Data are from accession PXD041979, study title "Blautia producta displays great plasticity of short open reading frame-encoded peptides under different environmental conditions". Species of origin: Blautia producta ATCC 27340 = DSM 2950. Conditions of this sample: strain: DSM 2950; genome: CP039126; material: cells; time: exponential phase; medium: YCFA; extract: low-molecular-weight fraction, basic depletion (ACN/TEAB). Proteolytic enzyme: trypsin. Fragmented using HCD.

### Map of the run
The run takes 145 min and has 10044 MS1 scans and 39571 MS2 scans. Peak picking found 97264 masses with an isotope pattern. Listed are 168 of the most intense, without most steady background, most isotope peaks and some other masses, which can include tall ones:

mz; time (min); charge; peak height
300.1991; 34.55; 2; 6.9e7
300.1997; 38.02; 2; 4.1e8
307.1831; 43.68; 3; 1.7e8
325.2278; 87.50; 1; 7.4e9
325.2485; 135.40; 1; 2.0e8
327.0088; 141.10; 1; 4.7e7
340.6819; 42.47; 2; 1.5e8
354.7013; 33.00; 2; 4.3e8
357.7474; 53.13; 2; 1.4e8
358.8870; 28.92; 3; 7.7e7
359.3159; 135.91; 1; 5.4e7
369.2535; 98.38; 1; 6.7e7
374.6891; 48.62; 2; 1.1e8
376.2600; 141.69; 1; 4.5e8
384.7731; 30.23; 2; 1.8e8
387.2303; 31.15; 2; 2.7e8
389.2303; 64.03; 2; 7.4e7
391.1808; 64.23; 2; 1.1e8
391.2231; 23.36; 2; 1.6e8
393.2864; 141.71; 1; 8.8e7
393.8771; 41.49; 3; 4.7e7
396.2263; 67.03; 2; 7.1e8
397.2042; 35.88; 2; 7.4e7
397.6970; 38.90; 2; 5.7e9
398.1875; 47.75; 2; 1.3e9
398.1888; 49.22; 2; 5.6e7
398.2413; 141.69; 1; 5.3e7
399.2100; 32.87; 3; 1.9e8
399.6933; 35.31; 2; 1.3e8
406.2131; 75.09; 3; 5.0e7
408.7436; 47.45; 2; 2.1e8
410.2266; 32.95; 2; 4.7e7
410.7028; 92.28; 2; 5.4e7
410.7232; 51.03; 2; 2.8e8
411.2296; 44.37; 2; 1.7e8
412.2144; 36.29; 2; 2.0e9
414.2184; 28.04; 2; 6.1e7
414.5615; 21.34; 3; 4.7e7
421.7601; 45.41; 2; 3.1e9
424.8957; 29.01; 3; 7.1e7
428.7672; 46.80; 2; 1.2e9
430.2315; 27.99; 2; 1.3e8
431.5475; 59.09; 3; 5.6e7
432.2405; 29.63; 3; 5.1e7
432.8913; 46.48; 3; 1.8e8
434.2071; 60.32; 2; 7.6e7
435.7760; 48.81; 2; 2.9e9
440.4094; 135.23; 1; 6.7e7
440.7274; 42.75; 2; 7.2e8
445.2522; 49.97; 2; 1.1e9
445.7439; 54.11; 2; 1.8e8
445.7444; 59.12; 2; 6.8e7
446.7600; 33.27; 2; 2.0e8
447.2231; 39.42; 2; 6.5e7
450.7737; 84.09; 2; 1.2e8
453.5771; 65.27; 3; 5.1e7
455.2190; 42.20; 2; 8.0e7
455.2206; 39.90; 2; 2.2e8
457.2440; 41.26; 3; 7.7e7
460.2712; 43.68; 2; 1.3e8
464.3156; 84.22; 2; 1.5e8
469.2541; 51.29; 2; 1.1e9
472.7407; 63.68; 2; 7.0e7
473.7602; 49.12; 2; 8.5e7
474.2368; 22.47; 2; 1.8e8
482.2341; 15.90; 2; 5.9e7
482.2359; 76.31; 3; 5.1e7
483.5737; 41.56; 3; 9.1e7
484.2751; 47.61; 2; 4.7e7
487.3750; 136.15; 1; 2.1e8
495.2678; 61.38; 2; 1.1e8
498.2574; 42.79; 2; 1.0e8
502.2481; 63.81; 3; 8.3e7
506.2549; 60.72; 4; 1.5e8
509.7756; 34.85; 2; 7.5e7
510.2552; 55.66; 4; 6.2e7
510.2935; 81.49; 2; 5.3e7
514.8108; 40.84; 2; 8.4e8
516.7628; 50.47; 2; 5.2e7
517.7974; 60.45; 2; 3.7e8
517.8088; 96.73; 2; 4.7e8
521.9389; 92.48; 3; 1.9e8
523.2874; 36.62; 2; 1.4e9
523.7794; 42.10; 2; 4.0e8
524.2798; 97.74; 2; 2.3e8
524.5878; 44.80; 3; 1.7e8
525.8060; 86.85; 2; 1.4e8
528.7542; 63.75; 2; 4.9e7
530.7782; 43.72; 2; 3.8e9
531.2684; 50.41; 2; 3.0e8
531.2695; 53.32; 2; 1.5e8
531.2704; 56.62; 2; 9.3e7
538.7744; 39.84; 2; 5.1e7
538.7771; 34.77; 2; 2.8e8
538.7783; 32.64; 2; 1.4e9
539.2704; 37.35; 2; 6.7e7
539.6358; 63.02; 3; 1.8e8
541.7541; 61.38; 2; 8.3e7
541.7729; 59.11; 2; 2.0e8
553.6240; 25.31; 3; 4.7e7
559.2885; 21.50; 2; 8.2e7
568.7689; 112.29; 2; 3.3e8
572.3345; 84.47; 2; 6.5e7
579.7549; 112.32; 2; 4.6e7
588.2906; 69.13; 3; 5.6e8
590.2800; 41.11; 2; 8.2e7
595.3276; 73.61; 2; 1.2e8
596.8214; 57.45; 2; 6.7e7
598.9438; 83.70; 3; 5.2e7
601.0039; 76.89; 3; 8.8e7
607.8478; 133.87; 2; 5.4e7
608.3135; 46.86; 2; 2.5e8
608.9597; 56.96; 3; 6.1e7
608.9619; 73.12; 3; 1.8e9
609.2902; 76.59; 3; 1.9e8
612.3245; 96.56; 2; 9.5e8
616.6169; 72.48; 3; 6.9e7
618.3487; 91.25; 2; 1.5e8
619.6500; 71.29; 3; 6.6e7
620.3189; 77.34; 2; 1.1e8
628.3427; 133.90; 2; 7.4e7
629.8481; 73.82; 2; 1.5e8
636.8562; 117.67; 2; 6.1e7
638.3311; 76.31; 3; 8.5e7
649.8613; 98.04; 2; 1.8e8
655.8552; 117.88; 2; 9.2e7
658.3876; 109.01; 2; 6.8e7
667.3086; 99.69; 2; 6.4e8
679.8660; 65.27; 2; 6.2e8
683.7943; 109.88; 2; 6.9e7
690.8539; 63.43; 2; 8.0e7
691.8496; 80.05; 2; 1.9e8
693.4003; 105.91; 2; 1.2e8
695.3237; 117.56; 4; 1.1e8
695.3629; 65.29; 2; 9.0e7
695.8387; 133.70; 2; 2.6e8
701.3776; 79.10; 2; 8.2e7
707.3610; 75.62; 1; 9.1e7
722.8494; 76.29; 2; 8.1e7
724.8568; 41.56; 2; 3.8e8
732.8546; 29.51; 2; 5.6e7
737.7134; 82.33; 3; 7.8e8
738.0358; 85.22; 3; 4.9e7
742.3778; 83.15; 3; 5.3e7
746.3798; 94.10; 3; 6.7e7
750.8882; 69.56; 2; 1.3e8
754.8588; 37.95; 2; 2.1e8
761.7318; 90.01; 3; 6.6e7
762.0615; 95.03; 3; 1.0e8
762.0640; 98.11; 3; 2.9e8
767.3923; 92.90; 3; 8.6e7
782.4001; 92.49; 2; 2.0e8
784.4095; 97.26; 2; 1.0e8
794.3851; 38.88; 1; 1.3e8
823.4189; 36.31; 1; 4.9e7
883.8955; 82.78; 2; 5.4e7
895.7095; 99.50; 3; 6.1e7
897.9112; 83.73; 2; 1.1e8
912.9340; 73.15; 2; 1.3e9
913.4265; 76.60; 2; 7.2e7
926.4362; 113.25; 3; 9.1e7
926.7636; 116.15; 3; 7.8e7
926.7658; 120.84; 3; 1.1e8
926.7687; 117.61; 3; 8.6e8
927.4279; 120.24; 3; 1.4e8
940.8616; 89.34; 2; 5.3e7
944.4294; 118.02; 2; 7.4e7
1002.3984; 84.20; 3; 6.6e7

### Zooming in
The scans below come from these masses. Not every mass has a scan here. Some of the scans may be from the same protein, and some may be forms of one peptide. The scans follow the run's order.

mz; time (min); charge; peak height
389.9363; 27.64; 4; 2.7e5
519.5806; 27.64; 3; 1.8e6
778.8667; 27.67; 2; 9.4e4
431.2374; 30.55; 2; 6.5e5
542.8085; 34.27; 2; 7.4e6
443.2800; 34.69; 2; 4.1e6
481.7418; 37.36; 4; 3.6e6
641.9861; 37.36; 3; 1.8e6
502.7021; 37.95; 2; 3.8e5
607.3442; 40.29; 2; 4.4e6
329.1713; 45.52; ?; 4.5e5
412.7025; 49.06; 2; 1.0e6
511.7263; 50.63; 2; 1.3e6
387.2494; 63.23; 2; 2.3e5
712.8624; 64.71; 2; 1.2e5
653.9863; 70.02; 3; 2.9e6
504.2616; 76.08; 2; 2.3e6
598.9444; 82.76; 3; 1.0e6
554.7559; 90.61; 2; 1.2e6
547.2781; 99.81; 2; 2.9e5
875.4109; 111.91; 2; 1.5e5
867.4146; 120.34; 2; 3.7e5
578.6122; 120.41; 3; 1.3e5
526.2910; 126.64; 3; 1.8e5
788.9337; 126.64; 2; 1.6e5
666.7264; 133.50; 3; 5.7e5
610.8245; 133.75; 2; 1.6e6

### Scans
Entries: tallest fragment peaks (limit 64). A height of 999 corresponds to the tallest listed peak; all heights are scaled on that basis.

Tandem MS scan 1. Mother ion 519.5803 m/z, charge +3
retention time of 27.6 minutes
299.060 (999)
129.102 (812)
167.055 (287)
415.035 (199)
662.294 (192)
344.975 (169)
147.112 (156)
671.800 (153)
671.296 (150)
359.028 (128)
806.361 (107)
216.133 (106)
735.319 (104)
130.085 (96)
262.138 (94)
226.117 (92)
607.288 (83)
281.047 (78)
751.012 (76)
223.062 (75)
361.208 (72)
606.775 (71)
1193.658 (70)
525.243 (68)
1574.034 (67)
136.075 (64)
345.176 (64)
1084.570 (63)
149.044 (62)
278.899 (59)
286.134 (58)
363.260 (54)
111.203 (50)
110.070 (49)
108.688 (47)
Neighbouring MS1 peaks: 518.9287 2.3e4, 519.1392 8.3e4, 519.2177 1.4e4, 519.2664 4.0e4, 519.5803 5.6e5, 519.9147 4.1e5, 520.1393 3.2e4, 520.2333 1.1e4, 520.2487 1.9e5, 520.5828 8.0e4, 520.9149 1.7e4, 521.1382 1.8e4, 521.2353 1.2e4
Explained peaks: y1 (147.112); y2 (262.138); y3 (361.208); y6 (735.319); y7 (806.361); y9(2+) (525.243); y10(2+) (606.775); y11(2+) (671.296); b2 (216.133); b3 (345.176); y1-18 (129.102); y1-17 (130.085); y11-18(2+) (662.294); immonium Y (136.075); y11(2+) iso1 (671.800)
Sequences that fit:
1. SKEYDKAENMVDK 0.99
Source protein: UVR domain-containing protein (GXM18_07845, A0ABX6J1M4)

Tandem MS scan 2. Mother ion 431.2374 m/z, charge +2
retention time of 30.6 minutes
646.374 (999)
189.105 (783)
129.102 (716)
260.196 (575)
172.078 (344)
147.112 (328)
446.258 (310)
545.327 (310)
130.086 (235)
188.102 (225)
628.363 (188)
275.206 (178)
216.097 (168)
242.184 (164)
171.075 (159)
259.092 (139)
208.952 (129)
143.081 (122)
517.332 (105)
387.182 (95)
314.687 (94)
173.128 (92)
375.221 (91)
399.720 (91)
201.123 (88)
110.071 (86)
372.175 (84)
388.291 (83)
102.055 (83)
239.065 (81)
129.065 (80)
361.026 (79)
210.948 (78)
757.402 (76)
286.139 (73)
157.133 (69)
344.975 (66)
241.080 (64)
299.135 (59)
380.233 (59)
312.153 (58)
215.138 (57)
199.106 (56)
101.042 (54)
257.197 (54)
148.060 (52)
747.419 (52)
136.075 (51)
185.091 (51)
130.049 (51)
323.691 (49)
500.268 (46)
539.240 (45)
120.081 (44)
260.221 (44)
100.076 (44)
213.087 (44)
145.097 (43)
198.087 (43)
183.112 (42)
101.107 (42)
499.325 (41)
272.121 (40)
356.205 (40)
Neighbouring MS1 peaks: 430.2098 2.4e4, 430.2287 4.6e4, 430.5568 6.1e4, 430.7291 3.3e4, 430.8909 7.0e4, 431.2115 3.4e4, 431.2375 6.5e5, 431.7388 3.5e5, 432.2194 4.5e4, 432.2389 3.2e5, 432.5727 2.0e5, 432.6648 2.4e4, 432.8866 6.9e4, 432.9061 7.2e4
Explained peaks: y1 (147.112); y2 (260.196); y3 (375.221); y4 (446.258); y5 (545.327); y6 (646.374); y6(2+) (323.691); y7 (747.419); b2 (216.097); y1-18 (129.102); y1-17 (130.086); y2-18 (242.184); y6-18 (628.363); y6-18(2+) (314.687); b2-18 (198.087); b3-18 (299.135); a2 (188.102); TV-28 internal (173.128); TV-18 internal (183.112); TV internal (201.123); VAD internal (286.139); TVAD internal (387.182); immonium K (101.107)
Sequences that fit:
1. NTTVADLK 0.99
Source protein: Nucleotide pyrophosphohydrolase (GXM18_11305, A0ABX6JBG4)

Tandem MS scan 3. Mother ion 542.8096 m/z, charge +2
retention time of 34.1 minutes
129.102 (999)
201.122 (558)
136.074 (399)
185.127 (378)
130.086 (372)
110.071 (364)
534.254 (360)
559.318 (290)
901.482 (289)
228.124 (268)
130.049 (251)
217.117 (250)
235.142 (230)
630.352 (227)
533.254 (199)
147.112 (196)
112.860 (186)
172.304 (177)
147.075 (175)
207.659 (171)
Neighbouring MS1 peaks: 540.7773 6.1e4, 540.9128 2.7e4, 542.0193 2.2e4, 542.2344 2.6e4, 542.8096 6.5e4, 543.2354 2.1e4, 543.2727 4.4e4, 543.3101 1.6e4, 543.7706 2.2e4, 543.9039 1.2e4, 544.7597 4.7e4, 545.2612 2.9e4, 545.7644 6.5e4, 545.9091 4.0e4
Explained peaks: none
Sequences that fit: not identified

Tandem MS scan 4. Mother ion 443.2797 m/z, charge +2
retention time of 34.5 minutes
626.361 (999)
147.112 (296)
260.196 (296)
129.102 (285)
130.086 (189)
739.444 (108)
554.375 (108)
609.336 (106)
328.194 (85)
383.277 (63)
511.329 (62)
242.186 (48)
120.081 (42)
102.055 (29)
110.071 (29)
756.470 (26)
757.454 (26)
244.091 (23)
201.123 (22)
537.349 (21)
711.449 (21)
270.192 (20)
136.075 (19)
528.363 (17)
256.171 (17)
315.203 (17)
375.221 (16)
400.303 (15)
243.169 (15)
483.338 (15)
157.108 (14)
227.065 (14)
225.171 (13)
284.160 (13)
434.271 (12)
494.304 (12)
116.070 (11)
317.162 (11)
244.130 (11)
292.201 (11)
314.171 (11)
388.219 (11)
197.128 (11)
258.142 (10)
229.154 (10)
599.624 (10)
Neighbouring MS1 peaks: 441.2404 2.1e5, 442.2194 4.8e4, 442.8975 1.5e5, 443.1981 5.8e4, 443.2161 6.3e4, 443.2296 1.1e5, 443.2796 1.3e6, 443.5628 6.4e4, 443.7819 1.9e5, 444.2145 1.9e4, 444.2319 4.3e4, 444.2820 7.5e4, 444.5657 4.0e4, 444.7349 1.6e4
Explained peaks: y1 (147.112); y2 (260.196); y3 (375.221); b2 (270.192); b3 (383.277); b4 (511.329); b4(2+) (256.171); b5 (626.361); b6 (739.444); y1-18 (129.102); y1-17 (130.086); y2-18 (242.186); y2-17 (243.169); b4-17 (494.304); b5-17 (609.336); a4 (483.338); a6 (711.449); parent-18(2+) (434.271); QD internal (244.091)
Sequences that fit:
1. RLLQDLK 0.99
Source protein: UVR domain-containing protein (GXM18_07845, A0ABX6J1M4)

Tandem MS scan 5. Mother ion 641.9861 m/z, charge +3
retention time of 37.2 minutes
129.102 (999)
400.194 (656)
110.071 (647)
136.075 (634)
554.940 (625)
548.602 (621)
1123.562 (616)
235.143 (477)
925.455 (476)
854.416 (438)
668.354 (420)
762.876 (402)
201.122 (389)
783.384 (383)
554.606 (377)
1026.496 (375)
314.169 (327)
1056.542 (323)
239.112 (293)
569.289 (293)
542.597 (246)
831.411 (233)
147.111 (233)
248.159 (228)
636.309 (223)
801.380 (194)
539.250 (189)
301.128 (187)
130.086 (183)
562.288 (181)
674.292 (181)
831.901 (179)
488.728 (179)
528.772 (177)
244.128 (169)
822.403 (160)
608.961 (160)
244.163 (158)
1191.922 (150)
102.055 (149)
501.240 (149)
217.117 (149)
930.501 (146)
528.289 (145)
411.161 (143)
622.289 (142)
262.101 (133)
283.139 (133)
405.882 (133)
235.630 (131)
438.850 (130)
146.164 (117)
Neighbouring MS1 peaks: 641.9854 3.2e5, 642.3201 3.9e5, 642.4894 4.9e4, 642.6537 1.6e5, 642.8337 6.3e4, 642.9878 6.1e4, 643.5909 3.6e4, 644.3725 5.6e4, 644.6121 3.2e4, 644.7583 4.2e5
Explained peaks: y1 (147.111); y2 (248.159); y5 (569.289); y6 (668.354); y7 (783.384); y8 (854.416); y9 (925.455); y10 (1026.496); y11 (1123.562); y11(2+) (562.288); y15(2+) (762.876); y16(2+) (831.411); y16(3+) (554.606); y17(3+) (608.961); b3 (400.194); b4 (501.240); b7 (801.380); y1-18 (129.102); y1-17 (130.086); y16-18(2+) (822.403); a2 (235.143); parent-17(3+) (636.309); HT internal (239.112); DK internal (244.128); YH internal (301.128); HTGD internal (411.161); immonium H (110.071); immonium Y (136.075); y16(3+) iso1 (554.940)
Sequences that fit:
1. VYHTGDKPTAADVGTYTK 0.99
Source protein: Uncharacterized protein (GXM18_27510, A0ABX6JJ68)

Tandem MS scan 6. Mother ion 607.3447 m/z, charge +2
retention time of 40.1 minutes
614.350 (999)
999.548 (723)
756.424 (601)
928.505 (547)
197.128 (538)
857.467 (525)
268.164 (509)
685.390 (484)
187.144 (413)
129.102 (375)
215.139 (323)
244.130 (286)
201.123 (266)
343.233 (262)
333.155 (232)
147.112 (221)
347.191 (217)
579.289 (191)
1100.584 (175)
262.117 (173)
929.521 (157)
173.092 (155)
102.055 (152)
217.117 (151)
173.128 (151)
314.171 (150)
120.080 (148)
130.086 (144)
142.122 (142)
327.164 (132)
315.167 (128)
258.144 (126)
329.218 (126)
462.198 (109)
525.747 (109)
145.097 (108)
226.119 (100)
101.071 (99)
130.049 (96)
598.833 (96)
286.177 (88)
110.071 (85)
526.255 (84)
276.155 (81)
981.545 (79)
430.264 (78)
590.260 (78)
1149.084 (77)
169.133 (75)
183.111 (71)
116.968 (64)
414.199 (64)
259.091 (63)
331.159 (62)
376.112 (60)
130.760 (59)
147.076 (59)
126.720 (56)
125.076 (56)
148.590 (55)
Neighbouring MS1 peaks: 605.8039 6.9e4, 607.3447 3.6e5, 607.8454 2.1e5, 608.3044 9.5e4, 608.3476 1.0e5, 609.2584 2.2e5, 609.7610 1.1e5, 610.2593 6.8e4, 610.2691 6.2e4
Explained peaks: y1 (147.112); y3 (343.233); y4 (430.264); y6 (614.350); y7 (685.390); y8 (756.424); y9 (857.467); y10 (928.505); y11 (999.548); y12 (1100.584); b2 (215.139); b3 (286.177); y1-18 (129.102); y1-17 (130.086); y11-18 (981.545); b2-18 (197.128); b3-18 (268.164); a2 (187.144); parent-17(2+) (598.833); TA-28 internal (145.097); TA internal (173.092); TAA-18 internal (226.119); TAA internal (244.130); AATA internal (315.167); AAPS internal (327.164)
Sequences that fit:
1. ITAATAAPSSPVK 0.99
Source protein: Uncharacterized protein (GXM18_27510, A0ABX6JJ68)

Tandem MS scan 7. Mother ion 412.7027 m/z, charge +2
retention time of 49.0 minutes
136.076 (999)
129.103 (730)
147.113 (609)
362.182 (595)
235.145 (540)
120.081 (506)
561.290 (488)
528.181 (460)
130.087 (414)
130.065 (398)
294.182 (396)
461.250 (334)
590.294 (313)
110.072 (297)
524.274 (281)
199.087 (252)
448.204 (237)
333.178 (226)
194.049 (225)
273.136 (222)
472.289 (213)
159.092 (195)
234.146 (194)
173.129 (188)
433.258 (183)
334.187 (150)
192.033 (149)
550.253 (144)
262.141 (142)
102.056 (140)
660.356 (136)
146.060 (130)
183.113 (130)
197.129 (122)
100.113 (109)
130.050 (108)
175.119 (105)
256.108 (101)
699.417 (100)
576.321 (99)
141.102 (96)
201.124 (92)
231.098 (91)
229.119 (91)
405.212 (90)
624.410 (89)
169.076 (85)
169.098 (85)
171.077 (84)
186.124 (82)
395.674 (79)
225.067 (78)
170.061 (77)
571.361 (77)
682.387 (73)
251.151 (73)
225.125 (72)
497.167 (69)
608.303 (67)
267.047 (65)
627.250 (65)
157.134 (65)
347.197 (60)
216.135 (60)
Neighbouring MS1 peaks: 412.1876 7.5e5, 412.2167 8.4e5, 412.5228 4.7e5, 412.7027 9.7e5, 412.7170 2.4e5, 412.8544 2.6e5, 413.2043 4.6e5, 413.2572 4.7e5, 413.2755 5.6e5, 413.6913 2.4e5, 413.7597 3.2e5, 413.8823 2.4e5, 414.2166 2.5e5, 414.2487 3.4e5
Explained peaks: none
Sequences that fit: unknown

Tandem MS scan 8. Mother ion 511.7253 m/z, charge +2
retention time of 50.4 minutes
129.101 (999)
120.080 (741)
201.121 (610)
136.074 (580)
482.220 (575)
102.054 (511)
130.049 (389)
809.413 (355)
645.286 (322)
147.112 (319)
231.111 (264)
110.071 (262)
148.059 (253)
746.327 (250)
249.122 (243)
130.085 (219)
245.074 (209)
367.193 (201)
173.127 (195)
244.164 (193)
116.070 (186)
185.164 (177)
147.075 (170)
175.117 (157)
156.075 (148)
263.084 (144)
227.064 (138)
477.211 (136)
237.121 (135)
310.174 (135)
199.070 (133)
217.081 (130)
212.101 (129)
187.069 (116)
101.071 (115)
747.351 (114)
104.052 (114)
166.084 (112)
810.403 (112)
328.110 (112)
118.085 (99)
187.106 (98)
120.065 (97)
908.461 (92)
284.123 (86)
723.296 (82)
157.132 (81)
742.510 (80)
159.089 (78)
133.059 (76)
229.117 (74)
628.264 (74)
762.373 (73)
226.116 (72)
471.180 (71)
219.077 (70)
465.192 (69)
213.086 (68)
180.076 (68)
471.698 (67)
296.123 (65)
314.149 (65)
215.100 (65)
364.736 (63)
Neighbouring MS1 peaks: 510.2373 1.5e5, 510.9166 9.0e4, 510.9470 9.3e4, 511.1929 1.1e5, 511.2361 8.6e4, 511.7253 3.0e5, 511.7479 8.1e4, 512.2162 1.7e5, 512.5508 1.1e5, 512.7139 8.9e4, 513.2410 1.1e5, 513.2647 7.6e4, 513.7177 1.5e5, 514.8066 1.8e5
Explained peaks: y1 (147.112); y2 (310.174); y3 (367.193); y4 (482.220); y5 (645.286); y6 (746.327); y1-18 (129.101); y1-17 (130.085); y4-17 (465.192); y5-17 (628.264); a1 (102.054); a2 (249.122); immonium F (120.080); immonium Y (136.074)
Sequences that fit:
1. EFTYN[Deamidated]GYK 0.99
Source protein: Uncharacterized protein (GXM18_27510, A0ABX6JJ68)

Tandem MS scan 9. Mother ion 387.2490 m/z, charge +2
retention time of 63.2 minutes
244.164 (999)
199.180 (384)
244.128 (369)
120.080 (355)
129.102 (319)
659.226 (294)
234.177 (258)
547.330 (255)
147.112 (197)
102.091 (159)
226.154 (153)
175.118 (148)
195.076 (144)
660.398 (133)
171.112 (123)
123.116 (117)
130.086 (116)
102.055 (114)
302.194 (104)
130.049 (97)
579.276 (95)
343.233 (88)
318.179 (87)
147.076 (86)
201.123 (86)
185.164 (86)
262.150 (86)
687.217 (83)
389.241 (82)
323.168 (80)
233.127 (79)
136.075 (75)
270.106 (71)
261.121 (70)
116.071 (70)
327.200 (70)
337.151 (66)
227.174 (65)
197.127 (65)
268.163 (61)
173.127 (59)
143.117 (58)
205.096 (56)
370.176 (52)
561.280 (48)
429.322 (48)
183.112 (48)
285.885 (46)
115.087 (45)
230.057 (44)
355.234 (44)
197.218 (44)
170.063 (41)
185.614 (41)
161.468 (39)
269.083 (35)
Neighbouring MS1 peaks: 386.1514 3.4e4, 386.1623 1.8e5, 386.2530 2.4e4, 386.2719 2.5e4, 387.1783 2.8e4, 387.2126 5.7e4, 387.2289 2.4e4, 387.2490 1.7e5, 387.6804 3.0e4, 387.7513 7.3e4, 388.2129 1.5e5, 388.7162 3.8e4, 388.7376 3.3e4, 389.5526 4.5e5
Explained peaks: y1 (147.112); y2 (244.164); y3 (343.233); b2 (227.174); y1-18 (129.102); y1-17 (130.086); y2-18 (226.154); a2 (199.180); LGF internal (318.179); immonium F (120.080)
Sequences that fit:
1. ILGFVPK 0.85
Source protein: Glutamine-dependent NAD(+) synthetase (nadE, A0ABX6JBF5)

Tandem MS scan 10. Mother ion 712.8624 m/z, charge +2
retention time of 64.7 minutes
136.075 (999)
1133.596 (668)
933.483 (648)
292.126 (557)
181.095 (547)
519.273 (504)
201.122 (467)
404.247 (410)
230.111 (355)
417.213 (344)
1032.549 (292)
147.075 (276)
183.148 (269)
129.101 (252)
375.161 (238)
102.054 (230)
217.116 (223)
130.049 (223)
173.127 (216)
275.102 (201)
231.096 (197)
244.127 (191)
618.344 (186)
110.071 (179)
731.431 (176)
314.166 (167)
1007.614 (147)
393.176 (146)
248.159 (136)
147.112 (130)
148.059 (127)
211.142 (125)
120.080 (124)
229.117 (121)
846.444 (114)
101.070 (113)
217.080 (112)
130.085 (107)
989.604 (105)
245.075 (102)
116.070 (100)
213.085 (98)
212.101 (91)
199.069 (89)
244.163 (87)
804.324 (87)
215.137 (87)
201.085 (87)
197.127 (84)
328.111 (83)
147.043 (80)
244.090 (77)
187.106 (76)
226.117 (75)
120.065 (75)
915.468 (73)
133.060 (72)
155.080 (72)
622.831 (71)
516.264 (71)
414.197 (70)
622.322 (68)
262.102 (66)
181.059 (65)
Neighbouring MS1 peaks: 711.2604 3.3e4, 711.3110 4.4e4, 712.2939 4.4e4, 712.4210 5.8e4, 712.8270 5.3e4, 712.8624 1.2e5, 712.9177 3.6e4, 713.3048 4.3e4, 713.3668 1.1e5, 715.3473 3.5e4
Explained peaks: y1 (147.112); y2 (248.159); y4 (404.247); y5 (519.273); y6 (618.344); y7 (731.431); y8 (846.444); y9 (933.483); y10 (1032.549); y11 (1133.596); b2 (292.126); b3 (393.176); y1-18 (129.101); y1-17 (130.085); y9-18 (915.468); y12-18(2+) (622.322); b2-17 (275.102); b3-18 (375.161); TV-28 internal (173.127); VS internal (187.106); TV internal (201.122); QT-18 internal (212.101); DI internal (229.117); QT internal (230.111); immonium Q (101.070); immonium Y (136.075)
Sequences that fit:
1. YQTVSDIVN[Deamidated]GVTK 0.99
Source protein: DNA-binding protein (GXM18_27265, A0ABX6JJB6)

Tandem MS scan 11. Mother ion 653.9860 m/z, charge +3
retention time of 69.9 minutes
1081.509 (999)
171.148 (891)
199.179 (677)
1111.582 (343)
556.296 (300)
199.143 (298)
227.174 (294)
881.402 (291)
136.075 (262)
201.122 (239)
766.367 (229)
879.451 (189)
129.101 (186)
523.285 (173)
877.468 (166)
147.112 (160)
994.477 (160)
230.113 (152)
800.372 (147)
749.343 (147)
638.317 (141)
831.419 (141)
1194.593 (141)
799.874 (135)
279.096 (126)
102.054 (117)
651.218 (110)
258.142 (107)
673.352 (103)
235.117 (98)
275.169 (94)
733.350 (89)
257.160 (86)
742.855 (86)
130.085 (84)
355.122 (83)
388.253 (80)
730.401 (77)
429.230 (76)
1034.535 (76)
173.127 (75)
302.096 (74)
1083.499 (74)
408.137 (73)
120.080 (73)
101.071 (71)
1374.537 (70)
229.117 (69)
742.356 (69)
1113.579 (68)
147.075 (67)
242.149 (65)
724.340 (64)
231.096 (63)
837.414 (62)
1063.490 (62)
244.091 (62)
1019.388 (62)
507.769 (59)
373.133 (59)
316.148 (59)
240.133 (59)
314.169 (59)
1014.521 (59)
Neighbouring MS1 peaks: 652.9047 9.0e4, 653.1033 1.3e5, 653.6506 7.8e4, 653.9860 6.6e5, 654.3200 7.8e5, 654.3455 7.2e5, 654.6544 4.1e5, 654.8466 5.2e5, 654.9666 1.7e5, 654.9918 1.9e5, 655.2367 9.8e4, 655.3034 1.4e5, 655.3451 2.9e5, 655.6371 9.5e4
Explained peaks: y1 (147.112); y2 (275.169); y3 (388.253); y6 (730.401); y7 (877.468); y8 (1014.521); y8(2+) (507.769); y9 (1111.582); y9(2+) (556.296); y12(2+) (742.356); y13(2+) (799.874); y14(2+) (881.402); b2 (199.143); y1-18 (129.101); y1-17 (130.085); y2-18 (257.160); y2-17 (258.142); y12-18(2+) (733.350); a2 (171.148); DEQ-18 internal (355.122); DEQ internal (373.133); YDE internal (408.137); PHFENV internal (724.340); immonium Q (101.071); immonium E (102.054); immonium F (120.080); immonium Y (136.075); y12(2+) iso1 (742.855); y13(2+) iso1 (800.372)
Sequences that fit:
1. VVYDEQDPHFENVLQK 0.99
Source protein: HPr family phosphocarrier protein (GXM18_13470, A0ABX6JH46)

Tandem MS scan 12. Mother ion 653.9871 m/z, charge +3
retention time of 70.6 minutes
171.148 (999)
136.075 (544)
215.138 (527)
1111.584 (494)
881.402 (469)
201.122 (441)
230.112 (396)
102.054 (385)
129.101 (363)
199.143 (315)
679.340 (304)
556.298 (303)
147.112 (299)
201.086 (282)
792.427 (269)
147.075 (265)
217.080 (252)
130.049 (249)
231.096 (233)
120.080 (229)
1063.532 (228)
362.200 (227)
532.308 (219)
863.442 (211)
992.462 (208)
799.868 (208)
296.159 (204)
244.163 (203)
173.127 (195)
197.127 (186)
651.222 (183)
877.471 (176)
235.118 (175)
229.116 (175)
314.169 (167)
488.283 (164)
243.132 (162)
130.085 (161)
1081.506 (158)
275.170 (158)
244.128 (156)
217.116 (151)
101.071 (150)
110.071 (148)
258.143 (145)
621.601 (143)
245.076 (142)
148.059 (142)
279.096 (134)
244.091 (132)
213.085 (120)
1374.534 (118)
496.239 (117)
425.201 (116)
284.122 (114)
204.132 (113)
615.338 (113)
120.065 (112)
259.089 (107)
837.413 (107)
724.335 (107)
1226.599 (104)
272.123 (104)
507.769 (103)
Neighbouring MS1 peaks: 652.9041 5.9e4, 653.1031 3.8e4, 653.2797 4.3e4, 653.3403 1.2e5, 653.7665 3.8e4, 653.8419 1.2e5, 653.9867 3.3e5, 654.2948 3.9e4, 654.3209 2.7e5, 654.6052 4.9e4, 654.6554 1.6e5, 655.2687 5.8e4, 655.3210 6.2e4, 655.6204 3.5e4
The same precursor as scan 11. The peaks in common include scan 11's y1, y2, y7, y8(2+), y9, y9(2+), y13(2+) and y14(2+).
Explained peaks: y1 (147.112); y2 (275.170); y4(2+) (244.163); y7 (877.471); y8(2+) (507.769); y9 (1111.584); y9(2+) (556.298); y10 (1226.599); y13(2+) (799.868); y14(2+) (881.402); b2 (199.143); b3 (362.200); y1-18 (129.101); y1-17 (130.085); y2-17 (258.143); a2 (171.148); PHFENV internal (724.335); immonium Q (101.071); immonium E (102.054); immonium H (110.071); immonium F (120.080); immonium Y (136.075)
Sequences that fit:
1. VVYDEQDPHFENVLQK 0.99
Source protein: HPr family phosphocarrier protein (GXM18_13470, A0ABX6JH46)
Likely interfering peptide: ELAEAIM[Oxidation]GISAGK (2+), giving y2 (204.132); b2 (243.132); b3 (314.169); y6 (532.308); y7 (679.340); y8 (792.427); y11 (1063.532)

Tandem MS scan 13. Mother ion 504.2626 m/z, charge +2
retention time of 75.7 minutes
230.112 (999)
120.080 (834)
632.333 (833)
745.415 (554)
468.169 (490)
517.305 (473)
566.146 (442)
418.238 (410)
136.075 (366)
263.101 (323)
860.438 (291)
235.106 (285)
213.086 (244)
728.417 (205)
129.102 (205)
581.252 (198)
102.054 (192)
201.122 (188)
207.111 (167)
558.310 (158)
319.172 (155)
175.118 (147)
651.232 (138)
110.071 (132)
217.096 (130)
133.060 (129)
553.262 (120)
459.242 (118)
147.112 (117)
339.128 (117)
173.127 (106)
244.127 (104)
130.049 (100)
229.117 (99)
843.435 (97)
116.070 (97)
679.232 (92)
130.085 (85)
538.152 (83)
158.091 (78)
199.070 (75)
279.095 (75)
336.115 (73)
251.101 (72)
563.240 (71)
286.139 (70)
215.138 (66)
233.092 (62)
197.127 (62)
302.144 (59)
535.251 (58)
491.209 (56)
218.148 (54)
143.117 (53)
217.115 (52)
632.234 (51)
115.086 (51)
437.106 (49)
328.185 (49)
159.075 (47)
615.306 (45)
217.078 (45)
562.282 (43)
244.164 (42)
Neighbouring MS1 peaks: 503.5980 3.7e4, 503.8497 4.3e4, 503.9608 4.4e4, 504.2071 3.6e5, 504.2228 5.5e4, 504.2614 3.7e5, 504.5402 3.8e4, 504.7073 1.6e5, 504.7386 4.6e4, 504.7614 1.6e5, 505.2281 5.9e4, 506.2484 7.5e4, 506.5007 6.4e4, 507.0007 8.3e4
Explained peaks: y1 (175.118); y3 (319.172); y4 (418.238); y5 (517.305); y6 (632.333); y7 (745.415); y8 (860.438); b2 (263.101); b4 (491.209); y1-17 (158.091); y3-17 (302.144); y6-17 (615.306); a2 (235.106); DI-28 internal (201.122); DI internal (229.117); VSG internal (244.127); IDV internal (328.185); immonium F (120.080)
Sequences that fit:
1. FDIDVVSGR 0.99
Source protein: HPr family phosphocarrier protein (GXM18_13470, A0ABX6JH46)

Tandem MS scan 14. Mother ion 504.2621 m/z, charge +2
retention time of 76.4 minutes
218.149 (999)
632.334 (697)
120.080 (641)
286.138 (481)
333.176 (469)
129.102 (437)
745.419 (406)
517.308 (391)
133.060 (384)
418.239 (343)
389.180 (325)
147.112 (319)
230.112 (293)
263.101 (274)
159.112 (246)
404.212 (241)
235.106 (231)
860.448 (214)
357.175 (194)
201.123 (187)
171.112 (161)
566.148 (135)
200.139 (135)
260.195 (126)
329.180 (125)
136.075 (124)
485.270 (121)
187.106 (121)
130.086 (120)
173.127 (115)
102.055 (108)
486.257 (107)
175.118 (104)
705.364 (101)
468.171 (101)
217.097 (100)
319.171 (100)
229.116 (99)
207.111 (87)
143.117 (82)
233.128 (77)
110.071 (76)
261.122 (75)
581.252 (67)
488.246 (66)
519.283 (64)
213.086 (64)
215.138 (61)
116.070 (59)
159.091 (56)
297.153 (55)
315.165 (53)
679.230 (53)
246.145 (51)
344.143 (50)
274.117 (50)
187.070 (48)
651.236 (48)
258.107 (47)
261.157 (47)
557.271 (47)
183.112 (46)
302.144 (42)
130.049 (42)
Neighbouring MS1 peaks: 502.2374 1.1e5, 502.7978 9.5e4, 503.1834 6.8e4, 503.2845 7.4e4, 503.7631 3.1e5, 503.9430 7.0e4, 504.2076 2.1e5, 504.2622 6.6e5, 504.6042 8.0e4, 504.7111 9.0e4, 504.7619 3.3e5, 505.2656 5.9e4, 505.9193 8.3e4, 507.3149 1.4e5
The same precursor as scan 13. The peaks in common include that scan's b2, y1, y3, y4, y5, y6, y7 and y8.
Explained peaks: y1 (175.118); y3 (319.171); y4 (418.239); y5 (517.308); y6 (632.334); y7 (745.419); y8 (860.448); b2 (263.101); y3-17 (302.144); a2 (235.106); DID internal (344.143); immonium F (120.080)
Sequences that fit:
1. FDIDVVSGR 0.99
Source protein: HPr family phosphocarrier protein (GXM18_13470, A0ABX6JH46)

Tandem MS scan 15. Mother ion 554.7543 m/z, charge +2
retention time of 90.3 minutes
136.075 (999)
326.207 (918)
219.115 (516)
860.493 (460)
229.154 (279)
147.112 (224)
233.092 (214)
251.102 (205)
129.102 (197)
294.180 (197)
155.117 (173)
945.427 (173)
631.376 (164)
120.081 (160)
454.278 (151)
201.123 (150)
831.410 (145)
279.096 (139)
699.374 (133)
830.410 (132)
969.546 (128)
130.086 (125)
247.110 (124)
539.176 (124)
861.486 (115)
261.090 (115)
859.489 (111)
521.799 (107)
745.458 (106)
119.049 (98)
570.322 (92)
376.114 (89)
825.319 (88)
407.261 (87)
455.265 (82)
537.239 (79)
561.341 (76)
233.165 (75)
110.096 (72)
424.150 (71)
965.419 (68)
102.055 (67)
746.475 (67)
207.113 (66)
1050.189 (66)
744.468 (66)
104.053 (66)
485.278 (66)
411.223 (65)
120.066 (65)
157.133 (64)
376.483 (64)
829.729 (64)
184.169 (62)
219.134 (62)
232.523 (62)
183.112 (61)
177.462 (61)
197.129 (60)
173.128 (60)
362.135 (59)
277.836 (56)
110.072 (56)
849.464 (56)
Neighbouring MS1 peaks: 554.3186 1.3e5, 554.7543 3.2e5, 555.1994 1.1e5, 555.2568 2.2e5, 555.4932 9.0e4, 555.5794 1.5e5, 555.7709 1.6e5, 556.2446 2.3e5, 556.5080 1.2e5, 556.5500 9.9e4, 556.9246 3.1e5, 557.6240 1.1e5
Explained peaks: y1 (147.112); y2 (294.180); y3 (407.261); y4 (570.322); y5 (699.374); y6 (830.410); y7 (945.427); b2 (279.096); b4 (539.176); y1-18 (129.102); y1-17 (130.086); b2-18 (261.090); a2 (251.102); DME internal (376.114); MEY internal (424.150); immonium E (102.055); immonium M (104.053); immonium F (120.081); immonium Y (136.075)
Sequences that fit:
1. YDMEYLFK 0.99
Source protein: DNA-binding protein (GXM18_27265, A0ABX6JJB6)

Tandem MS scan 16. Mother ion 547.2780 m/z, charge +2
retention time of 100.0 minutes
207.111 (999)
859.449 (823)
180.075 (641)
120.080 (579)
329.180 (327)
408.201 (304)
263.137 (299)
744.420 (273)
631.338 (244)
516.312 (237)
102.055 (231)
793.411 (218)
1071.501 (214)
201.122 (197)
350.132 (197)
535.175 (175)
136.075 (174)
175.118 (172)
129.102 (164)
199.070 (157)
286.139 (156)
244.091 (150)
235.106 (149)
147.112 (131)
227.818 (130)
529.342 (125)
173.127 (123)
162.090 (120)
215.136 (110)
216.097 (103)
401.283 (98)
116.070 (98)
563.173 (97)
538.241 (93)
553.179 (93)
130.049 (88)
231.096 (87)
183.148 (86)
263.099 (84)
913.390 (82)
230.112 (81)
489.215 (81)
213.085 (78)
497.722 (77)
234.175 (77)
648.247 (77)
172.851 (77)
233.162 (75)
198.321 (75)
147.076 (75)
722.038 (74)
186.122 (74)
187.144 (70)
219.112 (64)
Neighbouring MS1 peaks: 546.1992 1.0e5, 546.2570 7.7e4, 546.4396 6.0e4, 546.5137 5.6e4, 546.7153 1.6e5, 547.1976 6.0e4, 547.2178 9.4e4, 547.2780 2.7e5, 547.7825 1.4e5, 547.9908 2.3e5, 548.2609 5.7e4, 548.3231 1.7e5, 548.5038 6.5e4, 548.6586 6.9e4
Explained peaks: y1 (175.118); y3 (401.283); y4 (516.312); y5 (631.338); y6 (744.420); y7 (859.449); b2 (235.106); b3 (350.132); a2 (207.111); immonium F (120.080)
Sequences that fit:
1. SFDIDDIIR 0.99
Source protein: Nucleotide pyrophosphohydrolase (GXM18_11305, A0ABX6JBG4)

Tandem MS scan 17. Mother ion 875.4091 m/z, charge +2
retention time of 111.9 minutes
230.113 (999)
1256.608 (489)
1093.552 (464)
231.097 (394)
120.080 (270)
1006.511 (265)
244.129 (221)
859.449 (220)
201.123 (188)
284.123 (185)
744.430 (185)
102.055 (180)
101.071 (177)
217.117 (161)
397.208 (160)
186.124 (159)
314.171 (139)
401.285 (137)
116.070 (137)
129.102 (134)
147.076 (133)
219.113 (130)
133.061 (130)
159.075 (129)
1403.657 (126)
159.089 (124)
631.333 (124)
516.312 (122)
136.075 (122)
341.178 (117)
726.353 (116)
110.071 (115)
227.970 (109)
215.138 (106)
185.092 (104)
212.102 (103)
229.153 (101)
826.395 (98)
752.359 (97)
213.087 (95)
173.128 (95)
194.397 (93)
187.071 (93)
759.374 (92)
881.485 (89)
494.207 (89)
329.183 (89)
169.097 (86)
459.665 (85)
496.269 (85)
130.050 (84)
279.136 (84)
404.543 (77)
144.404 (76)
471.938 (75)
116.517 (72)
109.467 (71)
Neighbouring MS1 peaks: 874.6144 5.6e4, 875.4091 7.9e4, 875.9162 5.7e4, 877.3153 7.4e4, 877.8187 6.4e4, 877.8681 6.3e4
Compared with scan 16, this peptide measures about 656.26 Da heavier. The peaks in common include that scan's y3, y4, y5, y6 and y7.
Explained peaks: y3 (401.285); y4 (516.312); y5 (631.333); y6 (744.430); y7 (859.449); y8 (1006.511); y9 (1093.552); y10 (1256.608); y11 (1403.657); b2 (219.113); b4 (494.207); immonium Q (101.071); immonium F (120.080); immonium Y (136.075)
Sequences that fit:
1. FAQM[Oxidation]YSFDIDDIIR 0.99
Source protein: Nucleotide pyrophosphohydrolase (GXM18_11305, A0ABX6JBG4)

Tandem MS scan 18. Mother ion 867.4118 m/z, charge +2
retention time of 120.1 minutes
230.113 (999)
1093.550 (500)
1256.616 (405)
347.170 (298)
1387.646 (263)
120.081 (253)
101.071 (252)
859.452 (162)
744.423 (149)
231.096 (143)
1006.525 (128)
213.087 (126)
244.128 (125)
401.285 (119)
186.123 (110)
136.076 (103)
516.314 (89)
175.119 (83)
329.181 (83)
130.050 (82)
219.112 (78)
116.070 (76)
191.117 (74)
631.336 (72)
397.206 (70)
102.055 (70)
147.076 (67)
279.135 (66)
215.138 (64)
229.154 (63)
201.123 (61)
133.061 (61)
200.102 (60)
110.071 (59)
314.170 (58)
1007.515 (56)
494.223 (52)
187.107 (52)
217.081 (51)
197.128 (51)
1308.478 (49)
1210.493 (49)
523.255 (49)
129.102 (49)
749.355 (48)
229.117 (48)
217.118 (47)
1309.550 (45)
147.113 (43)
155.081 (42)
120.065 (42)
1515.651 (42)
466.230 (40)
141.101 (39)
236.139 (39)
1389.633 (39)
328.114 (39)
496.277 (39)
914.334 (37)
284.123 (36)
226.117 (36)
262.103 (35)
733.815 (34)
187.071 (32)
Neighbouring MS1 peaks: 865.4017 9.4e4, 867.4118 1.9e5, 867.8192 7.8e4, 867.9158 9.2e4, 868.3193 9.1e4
Against scan 17, this peptide measures about 15.99 Da lighter. Recurring here: scan 17's y3, y4, y5, y6, y7, y8, y9 and y10. Shifted by that mass: scan 17's y11 to 1387.646.
Explained peaks: y1 (175.119); y3 (401.285); y4 (516.314); y5 (631.336); y6 (744.423); y7 (859.452); y8 (1006.525); y9 (1093.550); y10 (1256.616); y11 (1387.646); b2 (219.112); b3 (347.170); y12-18(2+) (749.355); a2 (191.117); AQ internal (200.102); DI-28 internal (201.123); DI internal (229.117); immonium Q (101.071); immonium F (120.081); immonium Y (136.076)
Sequences that fit:
1. FAQMYSFDIDDIIR 0.99
Source protein: Nucleotide pyrophosphohydrolase (GXM18_11305, A0ABX6JBG4)

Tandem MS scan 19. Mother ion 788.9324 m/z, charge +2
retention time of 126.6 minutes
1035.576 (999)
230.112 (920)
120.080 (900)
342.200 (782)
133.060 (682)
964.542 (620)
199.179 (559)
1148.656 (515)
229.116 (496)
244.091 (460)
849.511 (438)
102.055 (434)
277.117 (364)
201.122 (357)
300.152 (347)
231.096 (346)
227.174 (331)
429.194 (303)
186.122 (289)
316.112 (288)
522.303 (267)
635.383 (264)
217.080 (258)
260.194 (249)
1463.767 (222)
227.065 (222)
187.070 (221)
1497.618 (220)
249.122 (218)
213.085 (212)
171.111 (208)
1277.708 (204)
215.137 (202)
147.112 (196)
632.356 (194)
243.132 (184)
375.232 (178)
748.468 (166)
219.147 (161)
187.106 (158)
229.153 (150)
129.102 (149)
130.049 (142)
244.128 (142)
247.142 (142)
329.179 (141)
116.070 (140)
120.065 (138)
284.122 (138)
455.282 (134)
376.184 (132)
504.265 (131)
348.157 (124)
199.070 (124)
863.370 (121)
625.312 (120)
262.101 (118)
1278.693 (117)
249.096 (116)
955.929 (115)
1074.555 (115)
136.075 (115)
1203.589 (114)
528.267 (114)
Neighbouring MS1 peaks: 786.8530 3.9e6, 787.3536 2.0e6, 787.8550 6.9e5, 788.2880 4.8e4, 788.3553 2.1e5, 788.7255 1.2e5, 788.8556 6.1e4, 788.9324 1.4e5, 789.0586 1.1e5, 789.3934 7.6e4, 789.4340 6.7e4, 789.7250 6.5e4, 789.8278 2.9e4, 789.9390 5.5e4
Explained peaks: y3 (375.232); y4 (522.303); y5 (635.383); y6 (748.468); y7 (849.511); y8 (964.542); y9 (1035.576); y10 (1148.656); y11 (1277.708); y13 (1463.767); b2 (171.111); b3 (300.152); b4 (429.194); GEE internal (316.112); immonium E (102.055); immonium F (120.080)
Sequences that fit:
1. IGEELADTLIFSLR 0.99
Source protein: Nucleotide pyrophosphohydrolase (GXM18_11305, A0ABX6JBG4)

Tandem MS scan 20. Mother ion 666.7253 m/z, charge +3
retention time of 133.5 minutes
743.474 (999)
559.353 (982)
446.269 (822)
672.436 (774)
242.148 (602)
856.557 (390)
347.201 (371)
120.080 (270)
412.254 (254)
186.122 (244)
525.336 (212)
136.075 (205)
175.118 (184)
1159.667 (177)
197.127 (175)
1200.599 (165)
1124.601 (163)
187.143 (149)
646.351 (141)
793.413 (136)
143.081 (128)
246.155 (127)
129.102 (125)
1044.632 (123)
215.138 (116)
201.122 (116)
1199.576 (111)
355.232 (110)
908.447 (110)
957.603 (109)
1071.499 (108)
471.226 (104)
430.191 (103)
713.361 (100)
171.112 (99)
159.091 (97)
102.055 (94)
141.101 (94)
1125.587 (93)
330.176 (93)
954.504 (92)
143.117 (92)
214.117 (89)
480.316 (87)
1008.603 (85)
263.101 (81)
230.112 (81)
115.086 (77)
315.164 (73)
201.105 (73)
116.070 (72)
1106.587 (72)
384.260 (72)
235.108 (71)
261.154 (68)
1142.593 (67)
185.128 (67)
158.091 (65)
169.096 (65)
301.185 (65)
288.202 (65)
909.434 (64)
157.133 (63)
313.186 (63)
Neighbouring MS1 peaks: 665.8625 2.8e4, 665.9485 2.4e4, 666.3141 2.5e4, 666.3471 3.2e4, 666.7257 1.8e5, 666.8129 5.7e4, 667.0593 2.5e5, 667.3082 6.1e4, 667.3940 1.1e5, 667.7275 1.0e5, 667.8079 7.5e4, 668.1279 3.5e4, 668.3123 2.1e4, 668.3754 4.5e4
Explained peaks: y1 (175.118); y2 (246.155); y3 (347.201); y4 (446.269); y5 (559.353); y6 (672.436); y7 (743.474); y8 (856.557); y9 (957.603); y10 (1044.632); y11 (1159.667); b2 (143.081); b3 (242.148); b4 (355.232); b5 (412.254); b6 (525.336); b13 (1142.593); y1-17 (158.091); y3-17 (330.176); a2 (115.086); a5 (384.260); AV-28 internal (143.117); LA-28 internal (157.133); AV internal (171.112); LA internal (185.128); TL-28 internal (187.143); TL-18 internal (197.127); IS internal (201.122); TL internal (215.138); GISG internal (315.164)
Sequences that fit:
1. AAVLGISGGLDSTLALLVTAR 0.99
Source protein: Glutamine-dependent NAD(+) synthetase (nadE, A0ABX6JBF5)
Likely interfering peptide: FDYDFDLVSGR (2+), giving b2 (263.101); y6 (646.351); y7 (793.413); y8 (908.447); y9 (1071.499)

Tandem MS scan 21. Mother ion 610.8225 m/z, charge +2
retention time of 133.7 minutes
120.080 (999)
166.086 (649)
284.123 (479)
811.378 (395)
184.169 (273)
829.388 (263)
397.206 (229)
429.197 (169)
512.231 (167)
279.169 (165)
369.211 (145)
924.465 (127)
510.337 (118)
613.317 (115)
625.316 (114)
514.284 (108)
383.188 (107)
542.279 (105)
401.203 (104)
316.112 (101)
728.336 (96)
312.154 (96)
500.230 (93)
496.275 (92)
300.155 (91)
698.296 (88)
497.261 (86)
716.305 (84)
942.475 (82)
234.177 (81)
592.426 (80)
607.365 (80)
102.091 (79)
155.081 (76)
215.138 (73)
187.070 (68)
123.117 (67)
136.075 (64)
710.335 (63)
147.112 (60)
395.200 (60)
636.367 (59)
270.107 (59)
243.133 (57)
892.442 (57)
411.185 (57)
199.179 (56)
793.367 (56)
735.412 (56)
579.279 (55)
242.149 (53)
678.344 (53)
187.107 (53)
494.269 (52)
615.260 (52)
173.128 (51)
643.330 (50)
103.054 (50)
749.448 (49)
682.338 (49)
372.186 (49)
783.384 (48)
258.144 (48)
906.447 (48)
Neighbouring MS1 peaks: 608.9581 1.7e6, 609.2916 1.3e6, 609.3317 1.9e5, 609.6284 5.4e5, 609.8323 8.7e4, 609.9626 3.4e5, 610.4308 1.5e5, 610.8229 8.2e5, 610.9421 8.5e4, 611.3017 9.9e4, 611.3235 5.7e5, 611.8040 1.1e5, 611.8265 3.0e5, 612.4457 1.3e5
Relative to scan 19, the neutral mass is about 356.22 Da lighter. Shared peaks include scan 19's b3 and b4. Shifted by that mass: scan 19's y4 to 166.086 (y1 here), y5 to 279.169 (y2 here).
Explained peaks: y1 (166.086); y2 (279.169); b3 (300.155); b4 (429.197); b5 (542.279); b6 (613.317); b7 (728.336); b8 (829.388); b9 (942.475); b4-18 (411.185); b7-18 (710.335); b8-18 (811.378); b9-18 (924.465); a4 (401.203); a5 (514.284); GE internal (187.070); TL internal (215.138); EL internal (243.133); GEE internal (316.112); immonium F (120.080)
Sequences that fit:
1. IGEELADTLIF 0.99
Source protein: Nucleotide pyrophosphohydrolase (GXM18_11305, A0ABX6JBG4)

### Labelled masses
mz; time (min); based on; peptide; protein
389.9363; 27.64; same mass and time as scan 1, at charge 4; SKEYDKAENMVDK; UVR domain-containing protein (A0ABX6J1M4)
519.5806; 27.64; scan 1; SKEYDKAENMVDK; UVR domain-containing protein (A0ABX6J1M4)
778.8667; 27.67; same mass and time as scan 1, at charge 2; SKEYDKAENMVDK; UVR domain-containing protein (A0ABX6J1M4)
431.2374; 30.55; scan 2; NTTVADLK; Nucleotide pyrophosphohydrolase (A0ABX6JBG4)
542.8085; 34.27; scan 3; unknown; -
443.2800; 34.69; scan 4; RLLQDLK; UVR domain-containing protein (A0ABX6J1M4)
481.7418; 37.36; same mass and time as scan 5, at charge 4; VYHTGDKPTAADVGTYTK; Uncharacterized protein (A0ABX6JJ68)
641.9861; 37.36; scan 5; VYHTGDKPTAADVGTYTK; Uncharacterized protein (A0ABX6JJ68)
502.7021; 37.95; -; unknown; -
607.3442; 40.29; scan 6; ITAATAAPSSPVK; Uncharacterized protein (A0ABX6JJ68)
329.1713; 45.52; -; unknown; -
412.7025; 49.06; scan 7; unknown; -
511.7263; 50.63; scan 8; EFTYN[Deamidated]GYK; Uncharacterized protein (A0ABX6JJ68)
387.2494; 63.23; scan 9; ILGFVPK; nadE
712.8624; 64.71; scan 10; YQTVSDIVN[Deamidated]GVTK; DNA-binding protein (A0ABX6JJB6)
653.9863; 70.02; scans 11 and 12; VVYDEQDPHFENVLQK; HPr family phosphocarrier protein (A0ABX6JH46)
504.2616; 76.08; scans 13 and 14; FDIDVVSGR; HPr family phosphocarrier protein (A0ABX6JH46)
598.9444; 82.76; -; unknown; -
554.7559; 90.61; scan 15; YDMEYLFK; DNA-binding protein (A0ABX6JJB6)
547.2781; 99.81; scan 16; SFDIDDIIR; Nucleotide pyrophosphohydrolase (A0ABX6JBG4)
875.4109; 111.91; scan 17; FAQM[Oxidation]YSFDIDDIIR; Nucleotide pyrophosphohydrolase (A0ABX6JBG4)
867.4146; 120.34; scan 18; FAQMYSFDIDDIIR; Nucleotide pyrophosphohydrolase (A0ABX6JBG4)
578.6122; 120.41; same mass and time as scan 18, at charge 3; FAQMYSFDIDDIIR; Nucleotide pyrophosphohydrolase (A0ABX6JBG4)
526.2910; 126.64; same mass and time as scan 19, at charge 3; IGEELADTLIFSLR; Nucleotide pyrophosphohydrolase (A0ABX6JBG4)
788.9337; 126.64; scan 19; IGEELADTLIFSLR; Nucleotide pyrophosphohydrolase (A0ABX6JBG4)
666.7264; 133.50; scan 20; AAVLGISGGLDSTLALLVTAR; nadE
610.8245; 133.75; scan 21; IGEELADTLIF; Nucleotide pyrophosphohydrolase (A0ABX6JBG4)

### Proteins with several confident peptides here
- Scans 1 and 4: 2 peptides of UVR domain-containing protein (GXM18_07845, A0ABX6J1M4). These scans cover residues 14-20 and 28-40 of its 52 residues.
- Scans 2, 16, 17, 18, 19 and 21: 5 peptides of Nucleotide pyrophosphohydrolase (GXM18_11305, A0ABX6JBG4). These scans cover residues 4-11 and 68-95 of its 110 residues.
- Scans 5, 6 and 8: 3 peptides of Uncharacterized protein (GXM18_27510, A0ABX6JJ68). These scans cover residues 7-32 and 47-59 of its 66 residues.
- Scans 9 and 20: 2 peptides of Glutamine-dependent NAD(+) synthetase (nadE, A0ABX6JBF5). These scans cover residues 109-115 and 346-366 of its 637 residues.
- Scans 10 and 15: 2 peptides of DNA-binding protein (GXM18_27265, A0ABX6JJB6). These scans cover residues 40-52 and 71-78 of its 80 residues.
- Scans 11, 12, 13 and 14: 2 peptides of HPr family phosphocarrier protein (GXM18_13470, A0ABX6JH46). These scans cover residues 26-34 and 56-71 of its 75 residues.